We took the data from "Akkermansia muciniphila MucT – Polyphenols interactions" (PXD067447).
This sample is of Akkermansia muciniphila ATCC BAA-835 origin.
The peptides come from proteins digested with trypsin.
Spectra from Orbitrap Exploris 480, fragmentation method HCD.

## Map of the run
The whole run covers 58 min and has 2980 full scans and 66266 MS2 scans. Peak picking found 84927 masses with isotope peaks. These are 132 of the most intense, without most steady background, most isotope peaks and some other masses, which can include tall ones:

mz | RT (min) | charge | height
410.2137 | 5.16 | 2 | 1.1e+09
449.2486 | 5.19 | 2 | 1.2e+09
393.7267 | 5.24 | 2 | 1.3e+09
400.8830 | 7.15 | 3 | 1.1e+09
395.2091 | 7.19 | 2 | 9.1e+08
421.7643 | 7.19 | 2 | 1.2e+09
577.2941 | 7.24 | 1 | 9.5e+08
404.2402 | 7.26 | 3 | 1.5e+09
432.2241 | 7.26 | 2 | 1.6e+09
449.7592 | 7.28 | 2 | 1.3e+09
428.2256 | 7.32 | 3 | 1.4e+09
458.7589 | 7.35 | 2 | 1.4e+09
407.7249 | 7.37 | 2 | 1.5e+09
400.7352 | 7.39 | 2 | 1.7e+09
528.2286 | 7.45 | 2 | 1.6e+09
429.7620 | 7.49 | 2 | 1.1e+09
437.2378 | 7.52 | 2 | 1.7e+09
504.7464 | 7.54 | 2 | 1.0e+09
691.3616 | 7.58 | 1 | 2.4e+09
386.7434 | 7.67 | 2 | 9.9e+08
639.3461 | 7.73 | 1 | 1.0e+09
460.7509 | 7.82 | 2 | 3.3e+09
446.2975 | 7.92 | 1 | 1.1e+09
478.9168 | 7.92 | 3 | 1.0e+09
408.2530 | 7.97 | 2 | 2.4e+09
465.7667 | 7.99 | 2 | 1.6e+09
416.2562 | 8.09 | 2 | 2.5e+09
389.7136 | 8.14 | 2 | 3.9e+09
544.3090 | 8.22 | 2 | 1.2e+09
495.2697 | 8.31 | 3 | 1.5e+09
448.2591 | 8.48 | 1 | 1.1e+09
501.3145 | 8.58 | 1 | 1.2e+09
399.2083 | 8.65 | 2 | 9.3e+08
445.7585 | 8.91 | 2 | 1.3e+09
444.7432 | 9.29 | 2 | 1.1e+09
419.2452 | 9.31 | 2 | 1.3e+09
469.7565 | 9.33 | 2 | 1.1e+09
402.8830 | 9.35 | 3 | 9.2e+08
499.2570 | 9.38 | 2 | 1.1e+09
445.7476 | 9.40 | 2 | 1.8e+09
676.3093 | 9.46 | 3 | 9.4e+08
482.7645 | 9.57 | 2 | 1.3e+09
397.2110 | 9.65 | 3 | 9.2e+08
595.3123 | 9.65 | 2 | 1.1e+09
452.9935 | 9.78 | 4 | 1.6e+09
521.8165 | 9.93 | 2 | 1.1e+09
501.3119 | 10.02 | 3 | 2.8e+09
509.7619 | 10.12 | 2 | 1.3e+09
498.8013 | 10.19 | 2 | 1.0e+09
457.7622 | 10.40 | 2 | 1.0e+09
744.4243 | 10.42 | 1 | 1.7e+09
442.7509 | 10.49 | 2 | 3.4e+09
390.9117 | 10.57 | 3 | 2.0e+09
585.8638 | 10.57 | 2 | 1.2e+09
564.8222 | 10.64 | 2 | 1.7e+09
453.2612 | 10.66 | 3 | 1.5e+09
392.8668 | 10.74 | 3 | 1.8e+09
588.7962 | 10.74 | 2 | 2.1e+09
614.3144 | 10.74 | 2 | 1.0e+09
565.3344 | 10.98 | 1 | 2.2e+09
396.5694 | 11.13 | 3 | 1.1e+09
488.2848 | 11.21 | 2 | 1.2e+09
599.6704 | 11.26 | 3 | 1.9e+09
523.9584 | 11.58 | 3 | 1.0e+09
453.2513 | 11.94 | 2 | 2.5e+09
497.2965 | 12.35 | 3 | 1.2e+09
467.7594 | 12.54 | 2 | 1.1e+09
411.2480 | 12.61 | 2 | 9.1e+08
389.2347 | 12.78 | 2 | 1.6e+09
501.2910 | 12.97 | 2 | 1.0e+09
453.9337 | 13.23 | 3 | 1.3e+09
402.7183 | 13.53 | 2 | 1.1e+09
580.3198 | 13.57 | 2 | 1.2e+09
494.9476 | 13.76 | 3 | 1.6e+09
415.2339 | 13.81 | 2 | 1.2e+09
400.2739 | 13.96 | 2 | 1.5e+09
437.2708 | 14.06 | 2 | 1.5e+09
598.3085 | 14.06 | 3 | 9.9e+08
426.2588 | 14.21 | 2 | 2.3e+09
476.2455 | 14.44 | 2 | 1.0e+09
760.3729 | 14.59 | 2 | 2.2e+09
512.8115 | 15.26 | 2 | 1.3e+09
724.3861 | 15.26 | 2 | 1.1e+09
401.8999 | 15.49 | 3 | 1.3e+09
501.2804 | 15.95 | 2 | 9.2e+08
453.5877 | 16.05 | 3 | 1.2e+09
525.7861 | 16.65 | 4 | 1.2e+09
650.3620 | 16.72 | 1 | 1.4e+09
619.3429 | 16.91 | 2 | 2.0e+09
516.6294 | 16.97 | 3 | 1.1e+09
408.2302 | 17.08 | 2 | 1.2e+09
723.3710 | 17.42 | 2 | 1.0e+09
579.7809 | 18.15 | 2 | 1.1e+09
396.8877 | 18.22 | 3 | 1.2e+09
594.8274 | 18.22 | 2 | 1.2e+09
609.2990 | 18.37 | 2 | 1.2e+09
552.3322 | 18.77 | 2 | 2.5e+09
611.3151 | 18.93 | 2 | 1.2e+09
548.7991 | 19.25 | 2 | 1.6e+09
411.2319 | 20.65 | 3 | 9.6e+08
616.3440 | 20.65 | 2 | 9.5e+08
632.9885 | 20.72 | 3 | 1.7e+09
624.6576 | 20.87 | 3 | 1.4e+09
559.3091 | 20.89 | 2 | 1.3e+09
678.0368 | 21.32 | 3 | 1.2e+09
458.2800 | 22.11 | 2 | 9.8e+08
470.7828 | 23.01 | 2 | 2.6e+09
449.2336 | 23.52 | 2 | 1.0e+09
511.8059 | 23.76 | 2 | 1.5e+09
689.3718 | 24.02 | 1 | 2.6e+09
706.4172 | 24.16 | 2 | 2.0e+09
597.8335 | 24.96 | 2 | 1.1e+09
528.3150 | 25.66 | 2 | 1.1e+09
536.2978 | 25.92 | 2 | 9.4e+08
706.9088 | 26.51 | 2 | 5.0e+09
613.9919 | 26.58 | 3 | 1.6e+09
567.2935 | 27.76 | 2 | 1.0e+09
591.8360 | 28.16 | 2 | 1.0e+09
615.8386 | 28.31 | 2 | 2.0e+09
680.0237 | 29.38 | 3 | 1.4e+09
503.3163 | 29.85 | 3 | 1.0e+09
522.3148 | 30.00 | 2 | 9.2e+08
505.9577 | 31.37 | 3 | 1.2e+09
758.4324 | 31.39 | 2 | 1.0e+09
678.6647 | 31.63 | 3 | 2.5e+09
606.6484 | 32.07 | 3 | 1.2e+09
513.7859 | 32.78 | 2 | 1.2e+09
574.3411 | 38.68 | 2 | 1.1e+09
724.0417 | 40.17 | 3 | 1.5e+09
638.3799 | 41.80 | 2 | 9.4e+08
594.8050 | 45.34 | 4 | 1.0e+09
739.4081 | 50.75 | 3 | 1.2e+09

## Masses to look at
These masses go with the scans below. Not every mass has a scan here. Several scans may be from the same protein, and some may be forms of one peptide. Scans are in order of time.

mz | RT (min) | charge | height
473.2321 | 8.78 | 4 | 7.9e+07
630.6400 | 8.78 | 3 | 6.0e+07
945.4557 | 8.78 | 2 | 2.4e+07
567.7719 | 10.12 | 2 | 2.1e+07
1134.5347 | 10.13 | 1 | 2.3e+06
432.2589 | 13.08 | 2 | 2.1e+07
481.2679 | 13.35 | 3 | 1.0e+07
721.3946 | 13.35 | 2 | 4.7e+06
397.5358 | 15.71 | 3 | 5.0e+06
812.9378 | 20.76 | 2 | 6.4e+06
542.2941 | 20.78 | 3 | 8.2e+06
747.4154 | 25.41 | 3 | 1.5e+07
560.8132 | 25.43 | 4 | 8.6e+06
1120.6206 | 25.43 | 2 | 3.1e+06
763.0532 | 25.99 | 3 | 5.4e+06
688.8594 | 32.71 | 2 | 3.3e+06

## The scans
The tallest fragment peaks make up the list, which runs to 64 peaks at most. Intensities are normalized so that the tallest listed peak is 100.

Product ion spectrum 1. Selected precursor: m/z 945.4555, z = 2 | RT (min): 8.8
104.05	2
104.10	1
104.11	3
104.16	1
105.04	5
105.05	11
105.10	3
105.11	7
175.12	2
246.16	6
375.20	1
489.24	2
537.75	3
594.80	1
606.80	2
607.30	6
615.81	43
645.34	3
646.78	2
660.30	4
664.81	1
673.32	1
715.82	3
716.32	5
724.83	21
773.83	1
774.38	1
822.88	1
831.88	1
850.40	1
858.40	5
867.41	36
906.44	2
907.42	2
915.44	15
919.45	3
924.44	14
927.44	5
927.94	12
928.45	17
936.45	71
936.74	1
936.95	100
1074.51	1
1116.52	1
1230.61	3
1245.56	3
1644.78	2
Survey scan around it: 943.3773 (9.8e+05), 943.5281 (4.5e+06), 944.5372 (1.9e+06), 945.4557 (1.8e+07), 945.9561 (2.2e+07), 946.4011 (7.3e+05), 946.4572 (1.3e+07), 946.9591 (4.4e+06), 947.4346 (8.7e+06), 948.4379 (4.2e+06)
Annotation:
175.12 → y1
246.16 → y2
375.20 → y3
489.24 → y4
645.34 → y5
774.38 → y6
1230.61 → y9
615.81 → y9(2+)
673.32 → y10(2+)
724.83 → y11(2+)
831.88 → y13(2+)
660.30 → b6
1116.52 → b9
1245.56 → b10
822.88 → b13(2+)
858.40 → b14(2+)
606.80 → y9-H2O(2+)
607.30 → y9-NH3(2+)
664.81 → y10-NH3(2+)
715.82 → y11-H2O(2+)
716.32 → y11-NH3(2+)
773.83 → y12-NH3(2+)
936.45 → p-H2O(2+)
936.95 → p-NH3(2+)
Rank 1: VKVDCDHYRERNEAR - secure
From: KH domain-containing protein (CXT95_09190, A0A2N8HZ16)

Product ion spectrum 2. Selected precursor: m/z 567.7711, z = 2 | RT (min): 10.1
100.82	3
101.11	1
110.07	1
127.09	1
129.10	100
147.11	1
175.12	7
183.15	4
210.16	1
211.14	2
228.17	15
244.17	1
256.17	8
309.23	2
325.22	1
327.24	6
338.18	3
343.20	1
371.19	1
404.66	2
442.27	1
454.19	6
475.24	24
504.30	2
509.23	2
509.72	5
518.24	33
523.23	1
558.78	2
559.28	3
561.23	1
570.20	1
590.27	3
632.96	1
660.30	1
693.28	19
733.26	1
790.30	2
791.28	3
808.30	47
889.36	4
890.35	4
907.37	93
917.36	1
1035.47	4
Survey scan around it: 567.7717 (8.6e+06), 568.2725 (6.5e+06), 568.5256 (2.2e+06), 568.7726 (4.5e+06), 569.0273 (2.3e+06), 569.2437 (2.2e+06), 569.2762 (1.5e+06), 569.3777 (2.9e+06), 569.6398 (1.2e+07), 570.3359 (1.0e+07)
Compared with scan 1, the neutral mass is about 755.37 Da lighter. The peaks in common include that scan's b6 and y1. Shifted by that mass, divided by the ion's charge: scan 1's y9 to 475.24 (y3 here), y13(2+) to 454.19 (y7(2+) here).
Annotation:
175.12 → y1
338.18 → y2
475.24 → y3
590.27 → y4
693.28 → y5
808.30 → y6
404.66 → y6(2+)
907.37 → y7
454.19 → y7(2+)
1035.47 → y8
518.24 → y8(2+)
228.17 → b2
327.24 → b3
442.27 → b4
660.30 → b6
790.30 → y6-H2O
791.28 → y6-NH3
889.36 → y7-H2O
890.35 → y7-NH3
509.23 → y8-H2O(2+)
509.72 → y8-NH3(2+)
210.16 → b2-H2O
211.14 → b2-NH3
309.23 → b3-H2O
343.20 → internal KVD
101.11 → immonium K
110.07 → immonium H
Rank 1: VKVDCDHYR - secure
From: KH domain-containing protein (CXT95_09190, A0A2N8HZ16)

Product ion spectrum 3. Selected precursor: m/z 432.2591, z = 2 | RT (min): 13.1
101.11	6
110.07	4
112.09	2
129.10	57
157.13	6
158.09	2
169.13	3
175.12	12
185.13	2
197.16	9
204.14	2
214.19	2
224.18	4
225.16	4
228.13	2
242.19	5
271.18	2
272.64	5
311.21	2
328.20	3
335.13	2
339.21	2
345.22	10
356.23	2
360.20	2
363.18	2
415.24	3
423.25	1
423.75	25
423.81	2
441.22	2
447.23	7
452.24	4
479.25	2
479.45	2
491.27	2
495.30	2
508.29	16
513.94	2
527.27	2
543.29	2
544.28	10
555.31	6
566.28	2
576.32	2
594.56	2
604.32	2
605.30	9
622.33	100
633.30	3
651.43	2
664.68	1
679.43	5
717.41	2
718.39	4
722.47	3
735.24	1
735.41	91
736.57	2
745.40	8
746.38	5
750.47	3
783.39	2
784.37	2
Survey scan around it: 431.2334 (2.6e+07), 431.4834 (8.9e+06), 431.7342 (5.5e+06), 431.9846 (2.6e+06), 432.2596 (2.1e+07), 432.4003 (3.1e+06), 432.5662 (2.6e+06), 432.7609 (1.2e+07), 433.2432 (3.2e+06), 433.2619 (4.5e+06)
Annotation:
175.12 → y1
345.22 → y3
508.29 → y4
622.33 → y5
735.41 → y6
242.19 → b2
356.23 → b3
576.32 → b5
158.09 → y1-NH3
271.18 → y2-NH3
328.20 → y3-NH3
605.30 → y5-NH3
718.39 → y6-NH3
224.18 → b2-H2O
225.16 → b2-NH3
101.11 → a1
214.19 → a2
423.25 → p-H2O(2+)
423.75 → p-NH3(2+)
228.13 → internal LN
335.13 → internal NYG
112.09 → immonium R-NH3
Rank 1: KLNYGIR - secure
From: Metallophosphoesterase (Amuc_0149, B2ULU9)
Apparently also in the isolation window: ALGRPIAAPSANR (3+, m/z 431.92): b2 185.13, y4 447.23, b5 495.30, y5 544.28, b7 679.43

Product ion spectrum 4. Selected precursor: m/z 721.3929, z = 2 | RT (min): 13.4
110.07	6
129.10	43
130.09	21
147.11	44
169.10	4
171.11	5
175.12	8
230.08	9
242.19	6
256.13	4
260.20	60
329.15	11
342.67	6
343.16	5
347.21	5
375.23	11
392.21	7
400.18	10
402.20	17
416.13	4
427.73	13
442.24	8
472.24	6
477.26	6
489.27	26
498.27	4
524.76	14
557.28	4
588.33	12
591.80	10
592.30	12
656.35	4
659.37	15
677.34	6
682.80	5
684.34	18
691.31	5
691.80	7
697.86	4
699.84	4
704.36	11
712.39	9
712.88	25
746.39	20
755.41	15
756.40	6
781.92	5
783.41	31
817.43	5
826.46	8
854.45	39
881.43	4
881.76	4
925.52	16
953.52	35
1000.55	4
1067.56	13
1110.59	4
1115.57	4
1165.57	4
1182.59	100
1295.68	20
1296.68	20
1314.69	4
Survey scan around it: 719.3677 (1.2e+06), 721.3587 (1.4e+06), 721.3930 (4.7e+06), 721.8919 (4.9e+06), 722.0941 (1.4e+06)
Annotation:
147.11 → y1
260.20 → y2
375.23 → y3
489.27 → y4
588.33 → y5
659.37 → y6
1000.55 → y9
1115.57 → y10
171.11 → b2
442.24 → b4
684.34 → b6
342.67 → b6(2+)
783.41 → b7
392.21 → b7(2+)
854.45 → b8
427.73 → b8(2+)
953.52 → b9
477.26 → b9(2+)
1067.56 → b10
1182.59 → b11
591.80 → b11(2+)
1295.68 → b12
129.10 → y1-H2O
130.09 → y1-NH3
242.19 → y2-H2O
472.24 → y4-NH3
1165.57 → b11-NH3
656.35 → a6
826.46 → a8
925.52 → a9
712.39 → p-H2O(2+)
712.88 → p-NH3(2+)
230.08 → internal DN
329.15 → internal VND
343.16 → internal NDL
592.30 → b11(2+)+i
1296.68 → b12+i
Rank 1: VARDNQVAVNDLK - secure
From: Peptidoglycan-binding LysM (Amuc_0657, B2UPV9)

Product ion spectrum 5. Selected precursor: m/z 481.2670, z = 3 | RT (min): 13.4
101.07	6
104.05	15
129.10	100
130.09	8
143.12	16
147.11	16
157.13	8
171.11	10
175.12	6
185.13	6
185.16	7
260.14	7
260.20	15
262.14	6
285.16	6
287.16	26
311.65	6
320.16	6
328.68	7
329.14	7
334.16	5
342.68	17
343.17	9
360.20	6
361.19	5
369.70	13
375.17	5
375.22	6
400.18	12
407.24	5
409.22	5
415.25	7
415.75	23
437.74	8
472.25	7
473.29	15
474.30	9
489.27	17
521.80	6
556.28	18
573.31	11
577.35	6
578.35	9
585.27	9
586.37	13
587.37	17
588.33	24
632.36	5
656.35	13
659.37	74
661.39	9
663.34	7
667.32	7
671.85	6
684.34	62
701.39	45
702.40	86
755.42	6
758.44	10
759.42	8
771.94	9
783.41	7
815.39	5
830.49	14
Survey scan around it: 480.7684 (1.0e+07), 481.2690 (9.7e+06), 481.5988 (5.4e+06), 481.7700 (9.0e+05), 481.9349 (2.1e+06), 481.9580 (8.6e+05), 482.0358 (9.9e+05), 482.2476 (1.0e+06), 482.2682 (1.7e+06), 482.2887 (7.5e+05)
Same neutral mass as scan 4, in a different charge state and at about the same time. The peaks in common include that scan's b6(2+), b7, y1, y2, y3, y4, y5 and y6.
Annotation:
147.11 → y1
260.20 → y2
375.22 → y3
489.27 → y4
588.33 → y5
659.37 → y6
758.44 → y7
671.85 → y12(2+)
171.11 → b2
556.28 → b5
684.34 → b6
342.68 → b6(2+)
783.41 → b7
129.10 → y1-H2O
130.09 → y1-NH3
472.25 → y4-NH3
663.34 → y12-NH3(2+)
667.32 → b6-NH3
334.16 → b6-NH3(2+)
143.12 → a2
656.35 → a6
755.42 → a7
285.16 → internal AVN
101.07 → immonium Q
Rank 1: VARDNQVAVNDLK - probable
From: Peptidoglycan-binding LysM (Amuc_0657, B2UPV9)
Apparently also in the isolation window: MKDIINAR (2+, m/z 480.77): y1 175.12, b2 260.14, y3 360.20, b3 375.17, y4 473.29, y5 586.37, y6 701.39

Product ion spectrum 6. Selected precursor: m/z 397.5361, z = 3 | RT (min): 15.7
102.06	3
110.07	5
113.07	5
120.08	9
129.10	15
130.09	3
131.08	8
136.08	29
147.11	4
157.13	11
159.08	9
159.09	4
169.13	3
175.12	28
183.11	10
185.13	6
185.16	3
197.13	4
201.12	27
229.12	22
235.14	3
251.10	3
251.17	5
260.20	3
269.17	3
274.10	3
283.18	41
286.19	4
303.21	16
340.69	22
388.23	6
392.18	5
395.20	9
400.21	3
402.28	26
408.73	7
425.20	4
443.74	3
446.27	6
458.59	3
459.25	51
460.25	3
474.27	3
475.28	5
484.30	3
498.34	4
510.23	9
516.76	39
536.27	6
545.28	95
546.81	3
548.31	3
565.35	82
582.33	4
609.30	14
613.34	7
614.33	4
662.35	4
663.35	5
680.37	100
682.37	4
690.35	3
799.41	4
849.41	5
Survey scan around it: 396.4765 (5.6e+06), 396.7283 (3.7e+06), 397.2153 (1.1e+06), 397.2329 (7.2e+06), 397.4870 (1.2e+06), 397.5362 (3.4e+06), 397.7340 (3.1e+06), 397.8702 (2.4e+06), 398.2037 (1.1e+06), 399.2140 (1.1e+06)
Annotation:
175.12 → y1
251.17 → y4(2+)
408.73 → y6(2+)
459.25 → y7(2+)
516.76 → y8(2+)
545.28 → y9(2+)
159.08 → b2
274.10 → b3
484.30 → y4-NH3
613.34 → y5-NH3
799.41 → y6-NH3
400.21 → y6-NH3(2+)
536.27 → y9-H2O(2+)
131.08 → a2
102.06 → immonium E
159.09 → immonium W
Rank 1: TGDTWERVAR - secure
From: Peptidoglycan-binding LysM (Amuc_0657, B2UPV9)

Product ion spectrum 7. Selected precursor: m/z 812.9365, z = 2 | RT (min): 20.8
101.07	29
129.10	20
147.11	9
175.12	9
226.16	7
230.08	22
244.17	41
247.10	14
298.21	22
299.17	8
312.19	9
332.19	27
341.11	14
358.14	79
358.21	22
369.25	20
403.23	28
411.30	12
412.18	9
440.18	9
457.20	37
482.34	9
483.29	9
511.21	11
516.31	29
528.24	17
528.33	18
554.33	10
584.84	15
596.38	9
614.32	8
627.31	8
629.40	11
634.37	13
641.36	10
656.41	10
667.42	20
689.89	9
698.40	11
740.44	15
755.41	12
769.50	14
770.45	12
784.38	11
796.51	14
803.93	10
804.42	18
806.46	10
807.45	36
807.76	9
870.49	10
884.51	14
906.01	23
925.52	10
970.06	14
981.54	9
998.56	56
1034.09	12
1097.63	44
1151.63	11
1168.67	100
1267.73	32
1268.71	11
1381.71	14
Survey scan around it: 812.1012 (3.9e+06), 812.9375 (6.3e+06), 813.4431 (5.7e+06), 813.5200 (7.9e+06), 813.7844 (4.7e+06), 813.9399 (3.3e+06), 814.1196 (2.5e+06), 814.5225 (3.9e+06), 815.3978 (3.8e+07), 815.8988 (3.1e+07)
Annotation:
147.11 → y1
244.17 → y2
358.21 → y3
656.41 → y6
769.50 → y7
884.51 → y8
998.56 → y9
1097.63 → y10
1168.67 → y11
584.84 → y11(2+)
634.37 → y12(2+)
698.40 → y13(2+)
230.08 → b2
358.14 → b3
457.20 → b4
528.24 → b5
627.31 → b6
1381.71 → b13
129.10 → y1-H2O
226.16 → y2-H2O
981.54 → y9-NH3
1151.63 → y11-NH3
689.89 → y13-NH3(2+)
341.11 → b3-NH3
440.18 → b4-NH3
511.21 → b5-NH3
803.93 → p-H2O(2+)
804.42 → p-NH3(2+)
299.17 → internal QVA
101.07 → immonium Q
Rank 1: DNQVAVNDLKAVNPK - secure
From: Peptidoglycan-binding LysM (Amuc_0657, B2UPV9)

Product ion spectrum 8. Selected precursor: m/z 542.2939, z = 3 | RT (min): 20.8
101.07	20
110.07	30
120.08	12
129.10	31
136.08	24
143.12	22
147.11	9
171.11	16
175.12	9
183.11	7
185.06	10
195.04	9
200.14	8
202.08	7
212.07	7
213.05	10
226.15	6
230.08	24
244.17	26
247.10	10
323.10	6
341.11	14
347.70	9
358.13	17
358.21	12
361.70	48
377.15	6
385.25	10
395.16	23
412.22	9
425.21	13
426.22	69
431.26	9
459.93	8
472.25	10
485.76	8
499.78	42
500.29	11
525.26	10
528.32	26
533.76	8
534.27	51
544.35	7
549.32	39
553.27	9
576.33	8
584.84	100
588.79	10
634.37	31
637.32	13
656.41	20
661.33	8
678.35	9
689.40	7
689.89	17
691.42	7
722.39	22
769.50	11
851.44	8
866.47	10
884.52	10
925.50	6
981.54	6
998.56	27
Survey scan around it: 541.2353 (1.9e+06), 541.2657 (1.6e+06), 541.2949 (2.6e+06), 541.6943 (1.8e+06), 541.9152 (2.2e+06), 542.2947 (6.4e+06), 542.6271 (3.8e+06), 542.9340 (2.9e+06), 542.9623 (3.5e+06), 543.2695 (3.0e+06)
Same neutral mass as scan 7, in a different charge state and at about the same time. The peaks in common include scan 7's y2, y3, y6, y7, y8, y9, y11(2+) and y12(2+).
Annotation:
147.11 → y1
244.17 → y2
358.21 → y3
528.32 → y5
656.41 → y6
769.50 → y7
385.25 → y7(2+)
884.52 → y8
998.56 → y9
499.78 → y9(2+)
549.32 → y10(2+)
584.84 → y11(2+)
634.37 → y12(2+)
230.08 → b2
358.13 → b3
129.10 → y1-H2O
226.15 → y2-H2O
981.54 → y9-NH3
576.33 → y11-NH3(2+)
689.40 → y13-H2O(2+)
689.89 → y13-NH3(2+)
212.07 → b2-H2O
213.05 → b2-NH3
341.11 → b3-NH3
202.08 → a2
143.12 → internal VA-CO
171.11 → internal VA
200.14 → internal KA
101.07 → immonium Q
Rank 1: DNQVAVNDLKAVNPK - secure
From: Peptidoglycan-binding LysM (Amuc_0657, B2UPV9)

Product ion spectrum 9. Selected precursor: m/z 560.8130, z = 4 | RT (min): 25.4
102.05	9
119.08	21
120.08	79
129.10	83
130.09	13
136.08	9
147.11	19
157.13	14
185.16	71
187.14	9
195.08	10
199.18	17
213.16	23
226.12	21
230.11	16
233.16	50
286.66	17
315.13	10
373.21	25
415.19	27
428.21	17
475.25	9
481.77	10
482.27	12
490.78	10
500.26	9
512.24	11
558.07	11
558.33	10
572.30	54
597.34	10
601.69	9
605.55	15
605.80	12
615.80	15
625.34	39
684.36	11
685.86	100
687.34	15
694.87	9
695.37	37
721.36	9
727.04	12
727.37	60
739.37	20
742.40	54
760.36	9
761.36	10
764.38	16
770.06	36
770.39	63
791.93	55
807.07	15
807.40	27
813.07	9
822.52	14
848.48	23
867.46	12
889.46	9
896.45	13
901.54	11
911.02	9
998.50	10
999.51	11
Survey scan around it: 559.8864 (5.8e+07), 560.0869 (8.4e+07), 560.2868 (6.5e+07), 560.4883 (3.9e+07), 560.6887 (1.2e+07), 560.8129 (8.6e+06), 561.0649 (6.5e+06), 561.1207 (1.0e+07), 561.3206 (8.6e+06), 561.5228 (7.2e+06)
Annotation:
147.11 → y1
373.21 → y3
685.86 → y12(2+)
742.40 → y13(2+)
791.93 → y14(2+)
848.48 → y15(2+)
213.16 → b2
129.10 → y1-H2O
130.09 → y1-NH3
185.16 → a2
102.05 → immonium E
120.08 → immonium F
Rank 1: LVSGSTLVIPARPGDKFEPEK - probable
From: Peptidoglycan-binding LysM (Amuc_0657, B2UPV9)
Apparently also in the isolation window: REEPINKLAAVTRPLLPSKDPAQEK (5+, m/z 560.92): b3 415.19, y4 475.25, y5 572.30, b6 739.37, b7 867.46, y9 999.51

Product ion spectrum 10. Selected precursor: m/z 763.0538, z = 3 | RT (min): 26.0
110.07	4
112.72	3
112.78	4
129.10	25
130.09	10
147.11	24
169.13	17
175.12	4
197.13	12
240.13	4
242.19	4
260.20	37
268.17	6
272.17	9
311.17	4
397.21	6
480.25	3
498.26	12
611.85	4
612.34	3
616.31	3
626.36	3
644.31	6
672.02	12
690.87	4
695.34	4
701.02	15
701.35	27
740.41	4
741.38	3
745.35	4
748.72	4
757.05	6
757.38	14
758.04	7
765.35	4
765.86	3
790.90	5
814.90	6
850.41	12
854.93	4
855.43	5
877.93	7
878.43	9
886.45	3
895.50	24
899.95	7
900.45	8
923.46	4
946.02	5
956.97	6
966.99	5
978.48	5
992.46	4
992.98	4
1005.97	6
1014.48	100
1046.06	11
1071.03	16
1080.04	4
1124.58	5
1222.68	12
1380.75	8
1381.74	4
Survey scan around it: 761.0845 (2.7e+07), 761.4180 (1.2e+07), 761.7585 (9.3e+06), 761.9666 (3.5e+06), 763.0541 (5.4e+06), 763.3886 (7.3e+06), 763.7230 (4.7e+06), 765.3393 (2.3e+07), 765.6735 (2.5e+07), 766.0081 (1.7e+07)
Relative to scan 4, this peptide measures about 845.37 Da heavier. Shared peaks include that scan's y1 and y2. Moved by the same mass, divided by the ion's charge: that scan's b7(2+) to 814.90 (b14(2+) here), b8(2+) to 850.41 (b15(2+) here), b9(2+) to 899.95 (b16(2+) here), b11(2+) to 1014.48 (b18(2+) here).
Annotation:
147.11 → y1
260.20 → y2
672.02 → y17(3+)
644.31 → b11(2+)
814.90 → b14(2+)
850.41 → b15(2+)
899.95 → b16(2+)
956.97 → b17(2+)
1014.48 → b18(2+)
1071.03 → b19(2+)
129.10 → y1-H2O
130.09 → y1-NH3
242.19 → y2-H2O
1005.97 → b18-NH3(2+)
757.05 → p-H2O(3+)
757.38 → p-NH3(3+)
900.45 → b16(2+)+i
Rank 1: TGDTWERVARDNQVAVNDLK - probable
From: Peptidoglycan-binding LysM (Amuc_0657, B2UPV9)

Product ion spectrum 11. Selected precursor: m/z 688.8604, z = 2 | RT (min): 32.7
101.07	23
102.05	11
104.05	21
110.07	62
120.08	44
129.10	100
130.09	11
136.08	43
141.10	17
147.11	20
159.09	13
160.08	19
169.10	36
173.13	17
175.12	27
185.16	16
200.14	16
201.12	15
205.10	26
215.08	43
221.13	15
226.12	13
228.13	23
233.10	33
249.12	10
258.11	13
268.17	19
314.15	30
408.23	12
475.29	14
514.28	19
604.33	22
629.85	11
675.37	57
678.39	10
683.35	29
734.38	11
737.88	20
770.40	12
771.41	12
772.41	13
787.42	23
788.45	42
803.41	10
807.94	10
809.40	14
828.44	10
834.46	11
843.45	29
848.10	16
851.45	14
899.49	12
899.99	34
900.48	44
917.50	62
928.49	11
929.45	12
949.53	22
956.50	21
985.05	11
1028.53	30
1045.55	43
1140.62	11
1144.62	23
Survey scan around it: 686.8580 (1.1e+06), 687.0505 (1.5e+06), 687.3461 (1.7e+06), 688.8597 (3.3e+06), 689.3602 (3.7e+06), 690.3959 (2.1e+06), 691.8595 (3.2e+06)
Annotation:
147.11 → y1
475.29 → y4
604.33 → y5
675.37 → y6
788.45 → y7
917.50 → y8
1045.55 → y9
1144.62 → y10
233.10 → b2
129.10 → y1-H2O
130.09 → y1-NH3
899.49 → y8-H2O
1028.53 → y9-NH3
514.28 → y9-H2O(2+)
215.08 → b2-H2O
314.15 → b3-H2O
205.10 → a2
101.07 → immonium Q
102.05 → immonium E
104.05 → immonium M
Rank 1: MTVQEIAEQSLK - secure
From: KH domain-containing protein (CXT95_09190, A0A2N8HZ16)

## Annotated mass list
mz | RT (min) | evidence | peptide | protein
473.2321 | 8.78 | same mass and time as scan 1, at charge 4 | VKVDCDHYRERNEAR | KH domain-containing protein (A0A2N8HZ16)
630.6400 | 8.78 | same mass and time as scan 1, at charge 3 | VKVDCDHYRERNEAR | KH domain-containing protein (A0A2N8HZ16)
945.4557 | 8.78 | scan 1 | VKVDCDHYRERNEAR | KH domain-containing protein (A0A2N8HZ16)
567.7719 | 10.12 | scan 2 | VKVDCDHYR | KH domain-containing protein (A0A2N8HZ16)
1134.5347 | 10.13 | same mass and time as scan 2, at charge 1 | VKVDCDHYR | KH domain-containing protein (A0A2N8HZ16)
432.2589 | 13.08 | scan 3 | KLNYGIR | Metallophosphoesterase (B2ULU9)
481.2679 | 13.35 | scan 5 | VARDNQVAVNDLK | Peptidoglycan-binding LysM (B2UPV9)
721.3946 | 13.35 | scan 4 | VARDNQVAVNDLK | Peptidoglycan-binding LysM (B2UPV9)
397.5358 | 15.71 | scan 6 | TGDTWERVAR | Peptidoglycan-binding LysM (B2UPV9)
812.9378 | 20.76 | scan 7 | DNQVAVNDLKAVNPK | Peptidoglycan-binding LysM (B2UPV9)
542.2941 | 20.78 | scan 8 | DNQVAVNDLKAVNPK | Peptidoglycan-binding LysM (B2UPV9)
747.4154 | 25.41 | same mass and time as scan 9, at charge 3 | LVSGSTLVIPARPGDKFEPEK | Peptidoglycan-binding LysM (B2UPV9)
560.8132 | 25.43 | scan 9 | LVSGSTLVIPARPGDKFEPEK | Peptidoglycan-binding LysM (B2UPV9)
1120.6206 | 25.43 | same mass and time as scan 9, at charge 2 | LVSGSTLVIPARPGDKFEPEK | Peptidoglycan-binding LysM (B2UPV9)
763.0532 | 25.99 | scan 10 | TGDTWERVARDNQVAVNDLK | Peptidoglycan-binding LysM (B2UPV9)
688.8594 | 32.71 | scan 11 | MTVQEIAEQSLK | KH domain-containing protein (A0A2N8HZ16)

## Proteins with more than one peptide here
- Scans 1, 2 and 11: 3 peptides of KH domain-containing protein (CXT95_09190, A0A2N8HZ16). These scans cover residues 1-12 and 74-88 of its 149 residues.
- Scans 4, 5, 6, 7, 8, 9 and 10: 5 peptides of Peptidoglycan-binding LysM (Amuc_0657, B2UPV9). These scans cover residues 158-182 and 186-206 of its 266 residues.